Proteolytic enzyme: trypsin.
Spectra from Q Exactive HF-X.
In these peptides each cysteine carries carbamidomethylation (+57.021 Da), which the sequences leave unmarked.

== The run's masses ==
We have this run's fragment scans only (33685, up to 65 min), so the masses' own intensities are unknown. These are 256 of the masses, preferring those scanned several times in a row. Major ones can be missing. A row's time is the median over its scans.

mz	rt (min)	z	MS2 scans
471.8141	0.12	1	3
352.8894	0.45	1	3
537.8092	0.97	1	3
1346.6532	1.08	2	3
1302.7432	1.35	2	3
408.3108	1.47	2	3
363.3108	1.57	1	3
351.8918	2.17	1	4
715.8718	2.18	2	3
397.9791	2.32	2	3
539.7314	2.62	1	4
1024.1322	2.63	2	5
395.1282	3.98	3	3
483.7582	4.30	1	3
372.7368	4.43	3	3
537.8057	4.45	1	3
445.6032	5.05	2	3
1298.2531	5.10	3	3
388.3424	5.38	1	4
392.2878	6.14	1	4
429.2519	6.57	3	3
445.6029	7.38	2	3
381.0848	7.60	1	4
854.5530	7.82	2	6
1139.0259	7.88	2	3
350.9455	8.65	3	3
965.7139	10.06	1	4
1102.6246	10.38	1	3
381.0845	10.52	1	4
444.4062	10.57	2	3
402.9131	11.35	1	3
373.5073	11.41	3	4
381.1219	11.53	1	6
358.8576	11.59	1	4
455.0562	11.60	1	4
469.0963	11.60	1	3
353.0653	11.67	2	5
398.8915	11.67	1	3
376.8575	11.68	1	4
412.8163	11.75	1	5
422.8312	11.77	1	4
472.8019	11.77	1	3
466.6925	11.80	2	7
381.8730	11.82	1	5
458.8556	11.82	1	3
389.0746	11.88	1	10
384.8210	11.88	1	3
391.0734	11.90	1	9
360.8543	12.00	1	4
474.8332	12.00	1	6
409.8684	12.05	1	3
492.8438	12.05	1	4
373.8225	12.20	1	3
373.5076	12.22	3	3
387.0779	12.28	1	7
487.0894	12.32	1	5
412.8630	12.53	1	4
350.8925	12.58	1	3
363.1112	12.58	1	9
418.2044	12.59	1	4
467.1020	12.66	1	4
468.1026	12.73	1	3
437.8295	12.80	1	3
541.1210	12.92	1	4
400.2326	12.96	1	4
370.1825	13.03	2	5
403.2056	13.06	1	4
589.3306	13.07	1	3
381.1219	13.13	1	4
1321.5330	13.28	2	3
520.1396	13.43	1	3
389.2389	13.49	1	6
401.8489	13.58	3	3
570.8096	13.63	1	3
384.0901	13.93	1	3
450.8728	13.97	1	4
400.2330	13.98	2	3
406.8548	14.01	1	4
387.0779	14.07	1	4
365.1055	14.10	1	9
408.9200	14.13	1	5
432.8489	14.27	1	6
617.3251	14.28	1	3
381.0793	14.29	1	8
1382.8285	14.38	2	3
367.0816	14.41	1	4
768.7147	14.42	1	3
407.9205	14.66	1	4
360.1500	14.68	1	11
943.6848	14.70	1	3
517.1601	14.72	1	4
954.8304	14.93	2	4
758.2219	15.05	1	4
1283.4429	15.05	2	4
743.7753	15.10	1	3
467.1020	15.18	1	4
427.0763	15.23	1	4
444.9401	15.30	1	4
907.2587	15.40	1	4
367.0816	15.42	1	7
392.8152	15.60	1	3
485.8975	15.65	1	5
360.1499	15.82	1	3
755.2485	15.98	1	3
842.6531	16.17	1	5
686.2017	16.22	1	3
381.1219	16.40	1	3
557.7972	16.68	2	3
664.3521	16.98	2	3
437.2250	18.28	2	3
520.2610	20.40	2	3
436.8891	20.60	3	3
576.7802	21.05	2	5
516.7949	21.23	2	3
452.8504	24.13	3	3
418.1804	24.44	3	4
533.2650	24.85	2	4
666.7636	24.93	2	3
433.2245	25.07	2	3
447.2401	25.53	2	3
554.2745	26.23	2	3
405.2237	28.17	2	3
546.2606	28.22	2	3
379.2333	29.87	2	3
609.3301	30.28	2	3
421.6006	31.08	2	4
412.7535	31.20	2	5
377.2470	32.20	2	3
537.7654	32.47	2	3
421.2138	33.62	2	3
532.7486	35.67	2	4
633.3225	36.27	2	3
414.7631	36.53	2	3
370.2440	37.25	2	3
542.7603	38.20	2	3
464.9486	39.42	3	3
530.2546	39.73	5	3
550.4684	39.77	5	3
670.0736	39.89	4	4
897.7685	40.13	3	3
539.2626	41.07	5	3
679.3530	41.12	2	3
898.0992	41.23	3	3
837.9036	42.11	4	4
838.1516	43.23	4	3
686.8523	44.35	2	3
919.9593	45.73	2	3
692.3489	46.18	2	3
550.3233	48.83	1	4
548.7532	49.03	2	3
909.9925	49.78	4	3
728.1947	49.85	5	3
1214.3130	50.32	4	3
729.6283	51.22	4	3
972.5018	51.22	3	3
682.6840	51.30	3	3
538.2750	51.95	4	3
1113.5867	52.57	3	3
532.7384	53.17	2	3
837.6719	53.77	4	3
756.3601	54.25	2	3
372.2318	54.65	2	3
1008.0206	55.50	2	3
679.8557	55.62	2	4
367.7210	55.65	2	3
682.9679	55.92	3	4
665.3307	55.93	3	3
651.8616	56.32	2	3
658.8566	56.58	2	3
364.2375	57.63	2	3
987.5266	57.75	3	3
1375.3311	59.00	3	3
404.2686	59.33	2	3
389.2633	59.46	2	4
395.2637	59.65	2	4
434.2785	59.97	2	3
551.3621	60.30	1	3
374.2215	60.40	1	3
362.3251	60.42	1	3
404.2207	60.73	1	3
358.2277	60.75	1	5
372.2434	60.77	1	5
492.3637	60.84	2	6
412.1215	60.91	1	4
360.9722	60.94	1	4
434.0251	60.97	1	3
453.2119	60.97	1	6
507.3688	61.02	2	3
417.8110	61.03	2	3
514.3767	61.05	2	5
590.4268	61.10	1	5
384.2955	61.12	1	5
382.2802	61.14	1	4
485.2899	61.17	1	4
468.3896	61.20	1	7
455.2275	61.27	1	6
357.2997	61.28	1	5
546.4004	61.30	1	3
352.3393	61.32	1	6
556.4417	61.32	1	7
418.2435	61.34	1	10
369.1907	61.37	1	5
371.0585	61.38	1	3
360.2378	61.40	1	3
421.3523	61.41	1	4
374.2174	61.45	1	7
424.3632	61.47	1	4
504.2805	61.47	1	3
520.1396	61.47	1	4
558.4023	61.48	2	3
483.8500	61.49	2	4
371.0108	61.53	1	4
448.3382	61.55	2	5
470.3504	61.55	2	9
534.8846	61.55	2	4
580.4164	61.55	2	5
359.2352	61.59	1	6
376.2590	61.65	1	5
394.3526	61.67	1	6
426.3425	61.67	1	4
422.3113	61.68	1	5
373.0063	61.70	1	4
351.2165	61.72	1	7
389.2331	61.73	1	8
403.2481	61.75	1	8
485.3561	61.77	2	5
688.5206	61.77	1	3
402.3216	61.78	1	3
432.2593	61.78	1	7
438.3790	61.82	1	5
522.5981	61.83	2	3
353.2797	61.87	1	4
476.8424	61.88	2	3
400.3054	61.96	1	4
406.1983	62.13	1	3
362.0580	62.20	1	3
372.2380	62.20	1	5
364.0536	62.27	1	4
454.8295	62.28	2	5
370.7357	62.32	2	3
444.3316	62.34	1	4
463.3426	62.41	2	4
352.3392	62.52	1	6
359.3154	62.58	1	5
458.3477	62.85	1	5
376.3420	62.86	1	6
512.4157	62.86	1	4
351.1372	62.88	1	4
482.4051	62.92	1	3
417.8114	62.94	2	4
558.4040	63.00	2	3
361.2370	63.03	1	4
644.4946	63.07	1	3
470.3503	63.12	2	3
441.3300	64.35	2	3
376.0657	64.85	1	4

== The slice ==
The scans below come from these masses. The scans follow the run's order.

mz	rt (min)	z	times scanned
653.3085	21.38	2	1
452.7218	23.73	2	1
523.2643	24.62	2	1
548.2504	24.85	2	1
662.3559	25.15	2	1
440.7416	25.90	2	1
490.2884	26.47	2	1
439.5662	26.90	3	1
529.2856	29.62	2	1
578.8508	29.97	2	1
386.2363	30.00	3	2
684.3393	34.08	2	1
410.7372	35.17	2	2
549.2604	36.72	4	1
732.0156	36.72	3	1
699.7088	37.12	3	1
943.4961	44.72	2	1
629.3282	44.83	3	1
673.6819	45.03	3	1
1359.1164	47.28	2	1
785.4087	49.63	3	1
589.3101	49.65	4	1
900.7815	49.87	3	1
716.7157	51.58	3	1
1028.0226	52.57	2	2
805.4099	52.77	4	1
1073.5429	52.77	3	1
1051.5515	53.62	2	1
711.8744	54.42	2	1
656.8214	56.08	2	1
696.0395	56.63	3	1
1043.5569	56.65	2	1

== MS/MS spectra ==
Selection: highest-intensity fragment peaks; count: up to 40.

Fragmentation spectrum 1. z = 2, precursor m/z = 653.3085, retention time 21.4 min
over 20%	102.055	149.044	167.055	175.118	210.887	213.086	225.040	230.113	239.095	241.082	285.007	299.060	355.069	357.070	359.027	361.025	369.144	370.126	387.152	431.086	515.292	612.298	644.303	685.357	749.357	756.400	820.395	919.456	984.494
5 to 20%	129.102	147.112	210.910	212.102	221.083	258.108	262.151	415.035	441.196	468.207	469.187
Peak identities: 175.12: y1, 262.15: y2, 515.29: y5, 749.36: y7, 820.40: y8, 919.46: y9, 258.11: b2, 387.15: b3, 685.36: y7-CH4SO, 756.40: y8-CH4SO, 241.08: b2-NH3, 369.14: b3-H2O, 370.13: b3-NH3, 468.21: b4-H2O, 469.19: b4-NH3, 230.11: a2, 644.30: precursor-H2O(2+), 102.06: imm(E)
First choice: QEEVASM[+15.9949]PGVSR
Confidence: firm, 99%

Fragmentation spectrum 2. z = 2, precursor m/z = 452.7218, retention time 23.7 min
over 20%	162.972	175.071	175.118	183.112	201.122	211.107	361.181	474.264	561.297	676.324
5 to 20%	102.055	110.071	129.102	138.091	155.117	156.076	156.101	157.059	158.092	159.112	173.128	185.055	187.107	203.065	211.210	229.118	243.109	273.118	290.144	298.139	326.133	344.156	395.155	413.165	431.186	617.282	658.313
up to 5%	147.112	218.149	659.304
Peak identities: 175.12: y1, 290.14: y2, 361.18: y3, 474.26: y4, 561.30: y5, 676.32: y6, 229.12: b2, 158.09: y1-NH3, 273.12: y2-NH3, 344.16: y3-NH3, 658.31: y6-H2O, 211.11: b2-H2O, 326.13: b3-H2O, 413.17: b4-H2O, 102.06: a1, 201.12: a2, 175.07: int(DS-CO), 185.06: int(DS-H2O), 203.07: int(DS)
First choice: EVDSLADR
Confidence: firm, 99%

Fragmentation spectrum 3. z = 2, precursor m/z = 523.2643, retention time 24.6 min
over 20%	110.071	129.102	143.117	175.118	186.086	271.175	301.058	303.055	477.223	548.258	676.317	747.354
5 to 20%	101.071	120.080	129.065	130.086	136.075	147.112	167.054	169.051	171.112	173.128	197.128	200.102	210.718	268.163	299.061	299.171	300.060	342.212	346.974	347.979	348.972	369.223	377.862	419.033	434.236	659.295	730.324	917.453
Peak identities: 175.12: y1, 477.22: y4, 548.26: y5, 676.32: y6, 747.35: y7, 917.45: y9, 129.07: b2, 186.09: b3, 299.17: b4, 659.30: y6-NH3, 730.32: y7-NH3, 101.07: a2, 271.18: a4, 143.12: int(GL-CO), 171.11: int(GL), 200.10: int(AQ)
First choice: GAGLAQAGMNR
Confidence: firm, 99%

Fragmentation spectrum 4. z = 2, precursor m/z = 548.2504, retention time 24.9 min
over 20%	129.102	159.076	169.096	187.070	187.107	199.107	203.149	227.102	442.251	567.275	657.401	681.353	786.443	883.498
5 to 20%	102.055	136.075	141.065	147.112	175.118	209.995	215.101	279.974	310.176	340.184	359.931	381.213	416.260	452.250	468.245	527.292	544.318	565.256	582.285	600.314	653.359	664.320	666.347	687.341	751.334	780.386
Peak identities: 147.11: y1, 310.18: y2, 381.21: y3, 452.25: y4, 567.28: y5, 666.35: y6, 780.39: y7, 187.07: b2, 129.10: y1-H2O, 159.08: a2, 102.06: imm(E), 136.08: imm(Y)
First choice: DAENVDAAYK
Confidence: firm, 99%

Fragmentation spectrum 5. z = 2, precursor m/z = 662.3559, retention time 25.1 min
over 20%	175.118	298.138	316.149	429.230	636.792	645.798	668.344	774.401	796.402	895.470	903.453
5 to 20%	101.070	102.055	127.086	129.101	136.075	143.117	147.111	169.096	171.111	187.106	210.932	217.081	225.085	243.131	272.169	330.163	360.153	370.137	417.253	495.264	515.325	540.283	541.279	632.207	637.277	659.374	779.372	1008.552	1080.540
Peak identities: 175.12: y1, 540.28: y4, 668.34: y6, 796.40: y7, 895.47: y8, 1008.55: y9, 187.11: b2, 316.15: b3, 429.23: b4, 779.37: y7-NH3, 169.10: b2-H2O, 298.14: b3-H2O, 217.08: int(SE), 243.13: int(EL), 330.16: int(SEL), 101.07: imm(Q), 102.06: imm(E)
First choice: VSELVQGAHVER
Confidence: firm, 99%

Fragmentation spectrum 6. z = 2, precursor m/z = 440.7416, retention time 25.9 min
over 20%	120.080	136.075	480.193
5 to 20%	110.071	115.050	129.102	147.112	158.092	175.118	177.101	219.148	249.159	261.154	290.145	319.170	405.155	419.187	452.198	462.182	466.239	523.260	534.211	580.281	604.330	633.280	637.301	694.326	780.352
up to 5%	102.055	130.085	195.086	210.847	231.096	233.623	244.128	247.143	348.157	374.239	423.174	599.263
Peak identities: 147.11: y1, 261.15: y2, 374.24: y3, 604.33: y5, 129.10: y1-H2O, 130.09: y1-NH3, 244.13: y2-NH3, 249.16: a2, 102.06: imm(E), 136.08: imm(Y)
First choice: LYTEINK
Confidence: good, 90%
Likely also present: HGGGGGGFGGGGFGSR/3 at m/z 440.87, with 175.12: y1, 195.09: b2, 319.17: y3, 423.17: b6, 466.24: y4, 480.19: b7, 523.26: y5, 580.28: y6, 637.30: y7, 694.33: y8

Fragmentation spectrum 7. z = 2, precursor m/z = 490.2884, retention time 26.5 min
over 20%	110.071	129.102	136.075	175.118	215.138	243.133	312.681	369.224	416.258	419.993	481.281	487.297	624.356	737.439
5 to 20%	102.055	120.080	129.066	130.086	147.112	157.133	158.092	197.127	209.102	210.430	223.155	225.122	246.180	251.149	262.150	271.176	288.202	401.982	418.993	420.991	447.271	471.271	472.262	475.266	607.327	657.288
Peak identities: 175.12: y1, 288.20: y2, 416.26: y3, 487.30: y4, 624.36: y5, 312.68: y5(2+), 737.44: y6, 369.22: y6(2+), 243.13: b2, 158.09: y1-NH3, 271.18: y2-NH3, 607.33: y5-NH3, 225.12: b2-H2O, 475.27: b4-H2O, 102.06: a1, 215.14: a2, 481.28: precursor-H2O(2+), 209.10: int(HA), 223.16: int(LH-CO), 251.15: int(LH), 110.07: imm(H)
First choice: EILHAQLR
Confidence: firm, 99%

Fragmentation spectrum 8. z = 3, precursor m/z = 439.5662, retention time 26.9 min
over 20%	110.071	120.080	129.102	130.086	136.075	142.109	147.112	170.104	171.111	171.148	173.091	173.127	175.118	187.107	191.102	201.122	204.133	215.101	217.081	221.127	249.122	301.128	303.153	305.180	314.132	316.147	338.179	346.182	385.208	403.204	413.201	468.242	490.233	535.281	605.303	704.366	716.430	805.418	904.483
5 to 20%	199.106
Peak identities: 147.11: y1, 204.13: y2, 305.18: y3, 468.24: y4, 605.30: y5, 303.15: y5(2+), 704.37: y6, 805.42: y7, 904.48: y8, 199.11: b2, 314.13: b3, 413.20: b4, 129.10: y1-H2O, 130.09: y1-NH3, 187.11: y2-NH3, 171.11: a2, 385.21: a4, 173.13: int(VT-CO), 201.12: int(VT), 215.10: int(DV), 217.08: int(TD), 301.13: int(HY), 316.15: int(TDV), 338.18: int(TVH), 110.07: imm(H), 136.08: imm(Y)
First choice: PTDVVTVHYTGK
Confidence: firm, 99%

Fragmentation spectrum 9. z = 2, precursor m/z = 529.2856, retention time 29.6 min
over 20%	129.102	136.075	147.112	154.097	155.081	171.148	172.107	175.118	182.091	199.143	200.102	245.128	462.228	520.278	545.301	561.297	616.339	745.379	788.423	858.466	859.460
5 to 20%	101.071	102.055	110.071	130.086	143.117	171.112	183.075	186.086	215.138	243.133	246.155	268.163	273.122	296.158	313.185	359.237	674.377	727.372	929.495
Peak identities: 175.12: y1, 246.16: y2, 359.24: y3, 545.30: y5, 616.34: y6, 745.38: y7, 858.47: y8, 929.50: y9, 200.10: b2, 313.19: b3, 727.37: y7-H2O, 182.09: b2-H2O, 183.08: b2-NH3, 296.16: b3-NH3, 101.07: a1, 172.11: a2, 520.28: precursor-H2O(2+), 215.14: int(LE-CO), 243.13: int(LE), 102.06: imm(E)
First choice: QALEAGELAR
Confidence: firm, 99%

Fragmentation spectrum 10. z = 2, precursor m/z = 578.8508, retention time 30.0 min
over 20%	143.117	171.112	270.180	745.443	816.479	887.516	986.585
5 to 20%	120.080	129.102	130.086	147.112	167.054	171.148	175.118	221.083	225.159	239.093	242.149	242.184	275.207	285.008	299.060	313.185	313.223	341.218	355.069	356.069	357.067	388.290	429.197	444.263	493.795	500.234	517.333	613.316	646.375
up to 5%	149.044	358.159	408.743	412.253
Peak identities: 147.11: y1, 275.21: y2, 388.29: y3, 517.33: y4, 646.38: y5, 745.44: y6, 816.48: y7, 408.74: y7(2+), 887.52: y8, 444.26: y8(2+), 986.59: y9, 493.80: y9(2+), 171.11: b2, 270.18: b3, 341.22: b4, 412.25: b5, 129.10: y1-H2O, 130.09: y1-NH3, 143.12: a2, 242.18: a3, 313.22: a4, 242.15: int(VAA), 358.16: int(VEE), 429.20: int(AVEE)
First choice: AVVAAVEELKK
Confidence: firm, 99%

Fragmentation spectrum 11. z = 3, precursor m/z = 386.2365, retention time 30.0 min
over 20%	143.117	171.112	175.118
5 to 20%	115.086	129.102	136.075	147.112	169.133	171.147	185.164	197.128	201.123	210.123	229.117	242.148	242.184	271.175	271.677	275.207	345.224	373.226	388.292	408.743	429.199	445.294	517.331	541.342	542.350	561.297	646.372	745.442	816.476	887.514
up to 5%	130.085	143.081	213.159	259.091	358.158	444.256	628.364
Same neutral mass as scan 10, in a different charge state and at about the same time. Shared peaks include that scan's y3, y4, y5, y6, y7, y7(2+), y8 and y8(2+).
Peak identities: 147.11: y1, 275.21: y2, 388.29: y3, 517.33: y4, 646.37: y5, 745.44: y6, 373.23: y6(2+), 816.48: y7, 408.74: y7(2+), 887.51: y8, 444.26: y8(2+), 171.11: b2, 129.10: y1-H2O, 130.09: y1-NH3, 628.36: y5-H2O, 143.12: a2, 242.18: a3, 115.09: int(AA-CO), 143.08: int(AA), 201.12: int(VE-CO), 229.12: int(VE), 242.15: int(VAA), 259.09: int(EE), 358.16: int(VEE), 429.20: int(AVEE)
First choice: AVVAAVEELKK
Confidence: firm, 99%

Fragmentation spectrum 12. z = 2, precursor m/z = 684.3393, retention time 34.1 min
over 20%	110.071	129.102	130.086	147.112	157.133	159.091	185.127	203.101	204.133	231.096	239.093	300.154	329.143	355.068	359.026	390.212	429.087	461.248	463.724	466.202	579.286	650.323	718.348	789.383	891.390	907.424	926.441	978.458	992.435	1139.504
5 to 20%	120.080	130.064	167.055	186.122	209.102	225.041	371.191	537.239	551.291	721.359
Peak identities: 147.11: y1, 204.13: y2, 390.21: y3, 461.25: y4, 718.35: y7, 789.38: y8, 926.44: y9, 463.72: y9(2+), 185.13: b2, 300.15: b3, 371.19: b4, 579.29: b6, 650.32: b7, 721.36: b8, 907.42: b10, 978.46: b11, 129.10: y1-H2O, 130.09: y1-NH3, 186.12: y2-H2O, 157.13: a2, 551.29: a6, 209.10: int(AH), 329.14: int(AAAD), 110.07: imm(H), 159.09: imm(W)
First choice: ALDAAHAAADAWGK
Confidence: firm, 99%

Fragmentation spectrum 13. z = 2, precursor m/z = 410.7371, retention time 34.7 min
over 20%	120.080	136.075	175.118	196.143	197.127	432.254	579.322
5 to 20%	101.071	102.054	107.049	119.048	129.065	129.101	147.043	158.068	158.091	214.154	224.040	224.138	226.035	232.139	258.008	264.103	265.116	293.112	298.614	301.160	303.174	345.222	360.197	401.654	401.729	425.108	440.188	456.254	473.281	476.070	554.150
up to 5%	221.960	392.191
Peak identities: 175.12: y1, 345.22: y3, 432.25: y4, 579.32: y5, 158.09: y1-NH3, 224.14: b2-H2O, 101.07: a1, 214.15: a2, 401.73: precursor-H2O(2+), 120.08: imm(F)
First choice: QIFSGIR
Confidence: good, 95%

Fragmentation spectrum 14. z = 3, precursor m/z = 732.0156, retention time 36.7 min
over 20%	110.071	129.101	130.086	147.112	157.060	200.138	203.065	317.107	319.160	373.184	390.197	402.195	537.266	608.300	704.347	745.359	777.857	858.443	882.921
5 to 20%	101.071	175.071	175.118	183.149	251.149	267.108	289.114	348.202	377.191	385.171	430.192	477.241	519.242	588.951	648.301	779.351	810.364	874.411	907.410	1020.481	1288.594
Peak identities: 147.11: y1, 319.16: y3, 390.20: y4, 537.27: y5, 608.30: y6, 745.36: y7, 373.18: y7(2+), 858.44: y8, 1288.59: y12, 777.86: y14(2+), 882.92: y16(2+), 203.07: b2, 317.11: b3, 430.19: b4, 129.10: y1-H2O, 130.09: y1-NH3, 874.41: y16-NH3(2+), 175.07: a2, 289.11: a3, 402.20: a4, 251.15: int(LH), 267.11: int(HE), 348.20: int(PLH), 477.24: int(PLHE), 101.07: imm(Q), 110.07: imm(H)
First choice: SDNLPLHENGMQIHAFAGDK
Confidence: firm, 99%

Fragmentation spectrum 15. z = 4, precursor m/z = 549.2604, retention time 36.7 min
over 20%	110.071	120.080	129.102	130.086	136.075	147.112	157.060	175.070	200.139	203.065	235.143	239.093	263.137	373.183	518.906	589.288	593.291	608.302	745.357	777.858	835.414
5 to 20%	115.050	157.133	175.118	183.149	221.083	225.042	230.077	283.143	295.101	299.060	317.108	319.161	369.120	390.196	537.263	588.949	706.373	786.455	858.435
The same neutral mass as scan 14, at another charge and at about the same time. Recurring here: scan 14's y3, y4, y5, y6, y7, y7(2+), y8 and y14(2+).
Peak identities: 147.11: y1, 319.16: y3, 390.20: y4, 537.26: y5, 608.30: y6, 745.36: y7, 373.18: y7(2+), 858.44: y8, 777.86: y14(2+), 518.91: y14(3+), 588.95: y16(3+), 203.07: b2, 317.11: b3, 129.10: y1-H2O, 130.09: y1-NH3, 175.07: a2, 230.08: int(DN), 110.07: imm(H), 120.08: imm(F), 589.29: y16(3+) isotope
First choice: SDNLPLHENGMQIHAFAGDK
Confidence: good, 90%

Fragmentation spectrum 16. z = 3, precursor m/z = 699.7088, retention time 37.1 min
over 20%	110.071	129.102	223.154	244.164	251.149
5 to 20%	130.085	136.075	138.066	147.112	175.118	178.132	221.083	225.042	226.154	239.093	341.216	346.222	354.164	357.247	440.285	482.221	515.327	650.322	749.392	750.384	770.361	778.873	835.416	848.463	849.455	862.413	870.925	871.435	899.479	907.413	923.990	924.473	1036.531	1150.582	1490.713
Peak identities: 147.11: y1, 244.16: y2, 357.25: y3, 899.48: y8, 1036.53: y9, 1150.58: y10, 923.99: y17(2+), 251.15: b2, 650.32: b6, 749.39: b7, 848.46: b8, 778.87: b14(2+), 835.42: b15(2+), 870.93: b16(2+), 129.10: y1-H2O, 130.09: y1-NH3, 226.15: y2-H2O, 346.22: b3-H2O, 770.36: b14-NH3(2+), 862.41: b16-NH3(2+), 223.15: a2, 110.07: imm(H), 871.44: b16(2+) isotope
First choice: HILDNGVVVNHNDELALPK
Confidence: firm, 99%

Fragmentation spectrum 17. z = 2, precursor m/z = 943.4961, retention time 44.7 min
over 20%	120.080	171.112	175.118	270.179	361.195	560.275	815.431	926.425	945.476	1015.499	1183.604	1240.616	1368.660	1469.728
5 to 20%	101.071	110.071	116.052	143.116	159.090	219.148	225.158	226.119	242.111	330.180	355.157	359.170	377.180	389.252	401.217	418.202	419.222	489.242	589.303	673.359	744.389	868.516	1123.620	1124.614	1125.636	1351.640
Peak identities: 175.12: y1, 418.20: y4, 489.24: y5, 560.28: y6, 673.36: y7, 744.39: y8, 815.43: y9, 1015.50: y11, 1183.60: y13, 1240.62: y14, 1368.66: y15, 1469.73: y16, 171.11: b2, 270.18: b3, 1351.64: y15-NH3, 143.12: a2, 226.12: int(GPA), 359.17: int(FTQ-H2O), 377.18: int(FTQ), 101.07: imm(Q), 120.08: imm(F)
First choice: VAVFTQGPAAEAALAAGADR
Confidence: firm, 99%

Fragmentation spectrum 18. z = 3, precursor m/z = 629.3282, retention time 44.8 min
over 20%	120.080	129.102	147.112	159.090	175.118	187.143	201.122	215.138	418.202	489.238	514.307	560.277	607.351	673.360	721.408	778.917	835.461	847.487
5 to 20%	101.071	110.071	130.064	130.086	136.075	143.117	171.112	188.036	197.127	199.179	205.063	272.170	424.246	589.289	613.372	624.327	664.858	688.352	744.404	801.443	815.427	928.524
Same neutral mass as scan 17, in a different charge state and at about the same time. Recurring here: that scan's b2, y1, y4, y5, y6, y7 and y9.
Peak identities: 175.12: y1, 418.20: y4, 489.24: y5, 560.28: y6, 673.36: y7, 815.43: y9, 171.11: b2, 143.12: a2, 101.07: imm(Q), 120.08: imm(F)
First choice: VAVFTQGPAAEAALAAGADR
Confidence: good, 90%

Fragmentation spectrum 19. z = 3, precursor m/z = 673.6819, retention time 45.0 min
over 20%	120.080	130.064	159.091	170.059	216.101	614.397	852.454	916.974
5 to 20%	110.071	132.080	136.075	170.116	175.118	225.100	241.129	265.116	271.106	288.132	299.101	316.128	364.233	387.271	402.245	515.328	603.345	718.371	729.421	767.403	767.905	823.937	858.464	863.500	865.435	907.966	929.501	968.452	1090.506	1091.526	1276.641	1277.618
Peak identities: 175.12: y1, 402.25: y3, 515.33: y4, 614.40: y5, 729.42: y6, 858.46: y7, 929.50: y8, 1276.64: y11, 767.40: y13(2+), 823.94: y14(2+), 852.45: y15(2+), 916.97: y16(2+), 316.13: b2, 907.97: y16-H2O(2+), 288.13: a2, 136.08: imm(Y), 159.09: imm(W), 767.91: y13(2+) isotope
First choice: WEGITRPYSAEDVINLR
Confidence: firm, 99%

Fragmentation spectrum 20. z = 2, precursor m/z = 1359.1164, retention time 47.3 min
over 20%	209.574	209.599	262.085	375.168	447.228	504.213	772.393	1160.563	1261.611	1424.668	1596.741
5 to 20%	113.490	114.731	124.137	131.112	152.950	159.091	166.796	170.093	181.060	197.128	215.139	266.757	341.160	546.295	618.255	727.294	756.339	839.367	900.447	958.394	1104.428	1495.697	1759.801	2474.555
Peak identities: 447.23: y4, 546.30: y5, 772.39: y7, 900.45: y8, 1160.56: y10, 1261.61: y11, 1424.67: y12, 1495.70: y13, 1596.74: y14, 1759.80: y15, 262.09: b2, 375.17: b3, 504.21: b4, 618.26: b5, 958.39: b8, 1104.43: b9-NH3, 341.16: int(PGW), 159.09: imm(W)
First choice: NM[+15.9949]LENPGWYTAYTPYQPEVSQGR
Confidence: firm, 99%

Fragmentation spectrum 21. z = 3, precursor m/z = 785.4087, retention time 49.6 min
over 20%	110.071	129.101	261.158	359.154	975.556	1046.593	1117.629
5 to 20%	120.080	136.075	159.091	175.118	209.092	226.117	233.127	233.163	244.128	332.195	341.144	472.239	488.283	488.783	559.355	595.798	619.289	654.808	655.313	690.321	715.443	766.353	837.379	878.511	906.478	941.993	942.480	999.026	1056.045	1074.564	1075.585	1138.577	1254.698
Peak identities: 175.12: y1, 559.36: y5, 715.44: y7, 878.51: y8, 975.56: y9, 488.28: y9(2+), 1046.59: y10, 1117.63: y11, 1254.70: y12, 906.48: y16(2+), 941.99: y17(2+), 1056.05: y19(2+), 244.13: b2, 359.15: b3, 472.24: b4, 619.29: b10(2+), 654.81: b11(2+), 690.32: b12(2+), 226.12: b2-H2O, 341.14: b3-H2O, 110.07: imm(H), 136.08: imm(Y), 159.09: imm(W), 488.78: y9(2+) isotope, 655.31: b11(2+) isotope
First choice: DKDLAWIEEHAAPYGVALTVR
Confidence: firm, 99%

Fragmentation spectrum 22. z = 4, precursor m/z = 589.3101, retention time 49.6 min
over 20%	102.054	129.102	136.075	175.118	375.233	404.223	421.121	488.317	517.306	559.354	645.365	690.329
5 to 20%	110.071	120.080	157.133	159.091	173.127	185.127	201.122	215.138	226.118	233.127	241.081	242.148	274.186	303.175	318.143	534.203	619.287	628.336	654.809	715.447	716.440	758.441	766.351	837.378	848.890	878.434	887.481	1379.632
Same neutral mass as scan 21, at another charge and at about the same time. Recurring here: that scan's b10(2+), b11(2+), b12(2+), y1, y5 and y7.
Peak identities: 175.12: y1, 274.19: y2, 375.23: y3, 488.32: y4, 559.35: y5, 715.45: y7, 628.34: y17(3+), 619.29: b10(2+), 654.81: b11(2+), 1379.63: b12, 690.33: b12(2+), 848.89: b15(2+), 226.12: b2-H2O, 157.13: int(LA-CO), 173.13: int(TV-CO), 185.13: int(LA), 201.12: int(TV), 215.14: int(LT), 318.14: int(PYG), 102.05: imm(E), 110.07: imm(H), 136.08: imm(Y), 159.09: imm(W)
First choice: DKDLAWIEEHAAPYGVALTVR
Confidence: firm, 98%

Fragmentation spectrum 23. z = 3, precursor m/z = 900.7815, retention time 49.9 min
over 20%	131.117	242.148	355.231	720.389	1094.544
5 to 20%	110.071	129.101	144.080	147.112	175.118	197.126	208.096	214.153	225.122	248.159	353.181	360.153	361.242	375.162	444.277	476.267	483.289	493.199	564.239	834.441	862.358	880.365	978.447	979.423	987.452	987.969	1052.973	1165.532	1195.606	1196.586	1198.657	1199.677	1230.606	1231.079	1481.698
Peak identities: 147.11: y1, 248.16: y2, 361.24: y3, 476.27: y4, 720.39: y6, 1094.54: y9, 987.45: y17(2+), 1052.97: y18(2+), 242.15: b2, 355.23: b3, 483.29: b4, 129.10: y1-H2O, 978.45: y17-H2O(2+), 225.12: b2-NH3, 214.15: a2, 360.15: int(PFD), 375.16: int(PYN), 493.20: int(PEHE), 564.24: int(PEHEA), 110.07: imm(H)
First choice: LQIQIMPEHEASQTPYNPFDLTK
Confidence: firm, 99%

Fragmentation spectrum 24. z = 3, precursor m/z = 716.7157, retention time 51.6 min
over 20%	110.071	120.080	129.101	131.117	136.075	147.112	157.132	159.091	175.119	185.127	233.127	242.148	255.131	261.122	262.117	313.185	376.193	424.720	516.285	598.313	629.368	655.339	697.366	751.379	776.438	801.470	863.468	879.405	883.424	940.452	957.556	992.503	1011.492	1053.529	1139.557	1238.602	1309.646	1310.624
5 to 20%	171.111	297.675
Peak identities: 175.12: y1, 598.31: y5, 697.37: y6, 883.42: y8, 940.45: y9, 1053.53: y10, 1238.60: y12, 1309.65: y13, 655.34: y13(2+), 242.15: b2, 313.19: b3, 110.07: imm(H), 159.09: imm(W)
First choice: IQALAGWVAGQIGADVNHATR
Confidence: firm, 99%

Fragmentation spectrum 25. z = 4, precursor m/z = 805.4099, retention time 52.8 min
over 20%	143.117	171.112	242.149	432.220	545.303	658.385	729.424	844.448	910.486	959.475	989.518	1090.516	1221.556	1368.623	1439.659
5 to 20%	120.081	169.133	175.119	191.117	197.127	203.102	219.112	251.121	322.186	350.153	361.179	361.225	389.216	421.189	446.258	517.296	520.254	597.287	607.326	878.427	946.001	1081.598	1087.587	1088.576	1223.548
Peak identities: 446.26: y4, 517.30: y5, 1081.60: y11, 910.49: y17(2+), 607.33: y17(3+), 946.00: y18(2+), 989.52: y19(2+), 1087.59: y21(2+), 597.29: b6-H2O, 203.10: a2
First choice: TEDGVLVDESPVSAPLDYLHGHGSLIAGLEK
Confidence: tentative, 60%

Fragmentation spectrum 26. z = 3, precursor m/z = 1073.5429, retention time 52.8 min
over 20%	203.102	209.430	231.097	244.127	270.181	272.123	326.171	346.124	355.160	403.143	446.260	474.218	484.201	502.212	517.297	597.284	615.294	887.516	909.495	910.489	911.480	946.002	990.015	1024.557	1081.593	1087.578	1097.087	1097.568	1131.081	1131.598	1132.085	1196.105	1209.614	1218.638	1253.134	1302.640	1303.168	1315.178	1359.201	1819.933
Peak identities: 446.26: y4, 517.30: y5, 887.52: y9, 1081.59: y11, 1218.64: y12, 910.49: y17(2+), 946.00: y18(2+), 1087.58: y21(2+), 1131.08: y22(2+), 1253.13: y24(2+), 1359.20: y26(2+), 231.10: b2, 346.12: b3, 403.14: b4, 502.21: b5, 615.29: b6, 484.20: b5-H2O, 597.28: b6-H2O, 203.10: a2, 474.22: a5, 270.18: int(GVL), 272.12: int(DGV), 326.17: int(PLD)
First choice: TEDGVLVDESPVSAPLDYLHGHGSLIAGLEK
Confidence: firm, 99%

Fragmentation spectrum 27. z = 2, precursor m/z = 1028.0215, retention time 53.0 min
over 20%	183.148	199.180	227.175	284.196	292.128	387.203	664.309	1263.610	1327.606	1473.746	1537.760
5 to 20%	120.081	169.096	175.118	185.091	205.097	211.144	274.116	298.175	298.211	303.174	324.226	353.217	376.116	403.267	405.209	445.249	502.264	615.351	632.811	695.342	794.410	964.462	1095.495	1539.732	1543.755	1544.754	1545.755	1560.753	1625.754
Peak identities: 175.12: y1, 303.17: y3, 445.25: y5, 695.34: y7, 794.41: y8, 1327.61: y13, 664.31: y13(2+), 227.18: b2, 284.20: b3, 615.35: b6, 1263.61: y13-CH4SO, 1473.75: y15-CH4SO, 199.18: a2, 169.10: int(PA), 183.15: int(PI-CO), 185.09: int(SP), 205.10: int(GF), 211.14: int(PI), 274.12: int(GFS-H2O), 292.13: int(GFS), 298.18: int(SPI), 405.21: int(IGFS), 120.08: imm(F)
First choice: IIGFSPIPAM[+15.9949]SMVSYAAGAR
Confidence: fair, 65%
Could also be: IIGFSPIPAMSM[+15.9949]VSYAAGAR (speculative, 35%)
Too few site-determining ions to place the modification firmly.

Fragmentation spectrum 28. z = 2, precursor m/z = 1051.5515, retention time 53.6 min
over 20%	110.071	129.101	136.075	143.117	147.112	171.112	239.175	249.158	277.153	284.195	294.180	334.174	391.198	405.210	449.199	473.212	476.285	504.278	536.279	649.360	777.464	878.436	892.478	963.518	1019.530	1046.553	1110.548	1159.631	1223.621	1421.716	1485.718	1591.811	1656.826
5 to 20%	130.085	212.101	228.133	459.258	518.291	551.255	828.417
Peak identities: 147.11: y1, 294.18: y2, 536.28: y4, 649.36: y5, 777.46: y6, 892.48: y7, 963.52: y8, 1110.55: y9, 1223.62: y10, 1485.72: y12, 828.42: y14(2+), 171.11: b2, 284.20: b3, 504.28: b5, 129.10: y1-H2O, 130.09: y1-NH3, 277.15: y2-NH3, 405.21: y3-NH3, 1046.55: y9-CH4SO, 1159.63: y10-CH4SO, 143.12: a2, 476.29: a5, 228.13: int(LN), 334.17: int(LYG), 449.20: int(YGID), 136.08: imm(Y)
First choice: VALYGIDFLM[+15.9949]ADKLNQFK
Confidence: firm, 99%

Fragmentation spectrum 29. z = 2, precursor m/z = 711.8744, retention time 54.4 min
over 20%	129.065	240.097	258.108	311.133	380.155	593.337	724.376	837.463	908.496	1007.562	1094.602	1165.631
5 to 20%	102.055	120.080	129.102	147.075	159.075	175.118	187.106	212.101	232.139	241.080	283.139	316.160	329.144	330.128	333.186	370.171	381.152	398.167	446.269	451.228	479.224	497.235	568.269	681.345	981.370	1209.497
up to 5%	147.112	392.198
Peak identities: 175.12: y1, 232.14: y2, 333.19: y3, 446.27: y4, 593.34: y5, 724.38: y6, 837.46: y7, 908.50: y8, 1007.56: y9, 1094.60: y10, 1165.63: y11, 258.11: b2, 329.14: b3, 316.16: y3-NH3, 240.10: b2-H2O, 241.08: b2-NH3, 311.13: b3-H2O, 398.17: b4-H2O, 497.24: b5-H2O, 568.27: b6-H2O, 102.06: a1, 159.08: int(AS), 187.11: int(SV), 392.20: int(LMF), 120.08: imm(F)
First choice: EQASVALMFLTGR
Confidence: firm, 99%

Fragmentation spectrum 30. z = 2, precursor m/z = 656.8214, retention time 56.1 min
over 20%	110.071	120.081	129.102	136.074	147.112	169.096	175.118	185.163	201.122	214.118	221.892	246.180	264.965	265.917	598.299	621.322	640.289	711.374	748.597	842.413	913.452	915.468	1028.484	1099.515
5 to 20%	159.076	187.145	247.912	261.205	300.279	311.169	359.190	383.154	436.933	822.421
Peak identities: 175.12: y1, 598.30: y4, 711.37: y5, 842.41: y6, 913.45: y7, 1028.48: y8, 1099.52: y9, 214.12: b2, 383.15: b4-NH3, 120.08: imm(F)
First choice: VNADAMLEFFR
Confidence: firm, 99%

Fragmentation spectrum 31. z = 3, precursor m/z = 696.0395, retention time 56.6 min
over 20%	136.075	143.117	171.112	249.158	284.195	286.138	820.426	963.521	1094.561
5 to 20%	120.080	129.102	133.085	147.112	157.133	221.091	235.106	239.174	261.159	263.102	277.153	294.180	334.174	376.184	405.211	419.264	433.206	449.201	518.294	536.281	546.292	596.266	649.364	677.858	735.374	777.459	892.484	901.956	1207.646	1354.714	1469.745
Compared with scan 28, this peptide measures about 15.99 Da lighter. Recurring here: scan 28's b3, y1, y2, y4, y5, y6, y7 and y8. Moved by the same mass, divided by the ion's charge: scan 28's y9 to 1094.56, y10 to 1207.65, y12 to 1469.75, y14(2+) to 820.43.
Peak identities: 147.11: y1, 294.18: y2, 536.28: y4, 649.36: y5, 777.46: y6, 892.48: y7, 963.52: y8, 1094.56: y9, 1207.65: y10, 1354.71: y11, 677.86: y11(2+), 1469.75: y12, 735.37: y12(2+), 820.43: y14(2+), 901.96: y15(2+), 171.11: b2, 284.20: b3, 129.10: y1-H2O, 277.15: y2-NH3, 405.21: y3-NH3, 143.12: a2, 221.09: int(YG), 235.11: int(DF-CO), 261.16: int(FL), 263.10: int(DF), 286.14: int(GID), 334.17: int(LYG), 376.18: int(IDF), 433.21: int(GIDF), 449.20: int(YGID), 120.08: imm(F), 136.08: imm(Y)
First choice: VALYGIDFLMADKLNQFK
Confidence: firm, 99%

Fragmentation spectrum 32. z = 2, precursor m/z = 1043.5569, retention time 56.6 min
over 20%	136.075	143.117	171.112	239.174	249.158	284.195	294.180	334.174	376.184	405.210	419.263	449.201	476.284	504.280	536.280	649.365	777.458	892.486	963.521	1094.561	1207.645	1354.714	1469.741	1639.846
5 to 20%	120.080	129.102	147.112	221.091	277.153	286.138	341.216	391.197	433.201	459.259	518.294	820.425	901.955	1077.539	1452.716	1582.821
The same neutral mass as scan 31, in a different charge state and at about the same time. Recurring here: scan 31's y7, y8, y9, y10, y11, y12, y14(2+) and y15(2+).
Peak identities: 147.11: y1, 294.18: y2, 536.28: y4, 649.37: y5, 777.46: y6, 892.49: y7, 963.52: y8, 1094.56: y9, 1207.65: y10, 1354.71: y11, 1469.74: y12, 1582.82: y13, 1639.85: y14, 820.43: y14(2+), 901.96: y15(2+), 171.11: b2, 284.20: b3, 504.28: b5, 129.10: y1-H2O, 277.15: y2-NH3, 405.21: y3-NH3, 1077.54: y9-NH3, 1452.72: y12-NH3, 143.12: a2, 476.28: a5, 221.09: int(YG), 286.14: int(GID), 334.17: int(LYG), 376.18: int(IDF), 449.20: int(YGID), 120.08: imm(F), 136.08: imm(Y)
First choice: VALYGIDFLMADKLNQFK
Confidence: firm, 99%

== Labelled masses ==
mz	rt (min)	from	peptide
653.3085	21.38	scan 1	QEEVASM[+15.9949]PGVSR
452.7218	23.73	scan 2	EVDSLADR
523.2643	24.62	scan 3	GAGLAQAGMNR
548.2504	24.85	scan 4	DAENVDAAYK
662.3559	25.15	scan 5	VSELVQGAHVER
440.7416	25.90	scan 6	LYTEINK
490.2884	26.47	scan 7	EILHAQLR
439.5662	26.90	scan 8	PTDVVTVHYTGK
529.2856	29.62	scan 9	QALEAGELAR
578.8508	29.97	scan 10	AVVAAVEELKK
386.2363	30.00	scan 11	AVVAAVEELKK
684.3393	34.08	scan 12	ALDAAHAAADAWGK
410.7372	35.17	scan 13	QIFSGIR
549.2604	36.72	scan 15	SDNLPLHENGMQIHAFAGDK
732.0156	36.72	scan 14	SDNLPLHENGMQIHAFAGDK
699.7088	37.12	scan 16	HILDNGVVVNHNDELALPK
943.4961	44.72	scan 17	VAVFTQGPAAEAALAAGADR
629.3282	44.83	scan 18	VAVFTQGPAAEAALAAGADR
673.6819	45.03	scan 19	WEGITRPYSAEDVINLR
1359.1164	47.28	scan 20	NM[+15.9949]LENPGWYTAYTPYQPEVSQGR
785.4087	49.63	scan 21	DKDLAWIEEHAAPYGVALTVR
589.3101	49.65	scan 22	DKDLAWIEEHAAPYGVALTVR
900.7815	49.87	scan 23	LQIQIMPEHEASQTPYNPFDLTK
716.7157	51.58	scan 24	IQALAGWVAGQIGADVNHATR
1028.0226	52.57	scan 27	IIGFSPIPAM[+15.9949]SMVSYAAGAR (site uncertain)
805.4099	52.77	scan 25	TEDGVLVDESPVSAPLDYLHGHGSLIAGLEK (uncertain)
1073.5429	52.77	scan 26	TEDGVLVDESPVSAPLDYLHGHGSLIAGLEK
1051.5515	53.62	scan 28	VALYGIDFLM[+15.9949]ADKLNQFK
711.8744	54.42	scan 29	EQASVALMFLTGR
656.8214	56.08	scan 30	VNADAMLEFFR
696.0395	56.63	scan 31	VALYGIDFLMADKLNQFK
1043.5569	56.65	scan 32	VALYGIDFLMADKLNQFK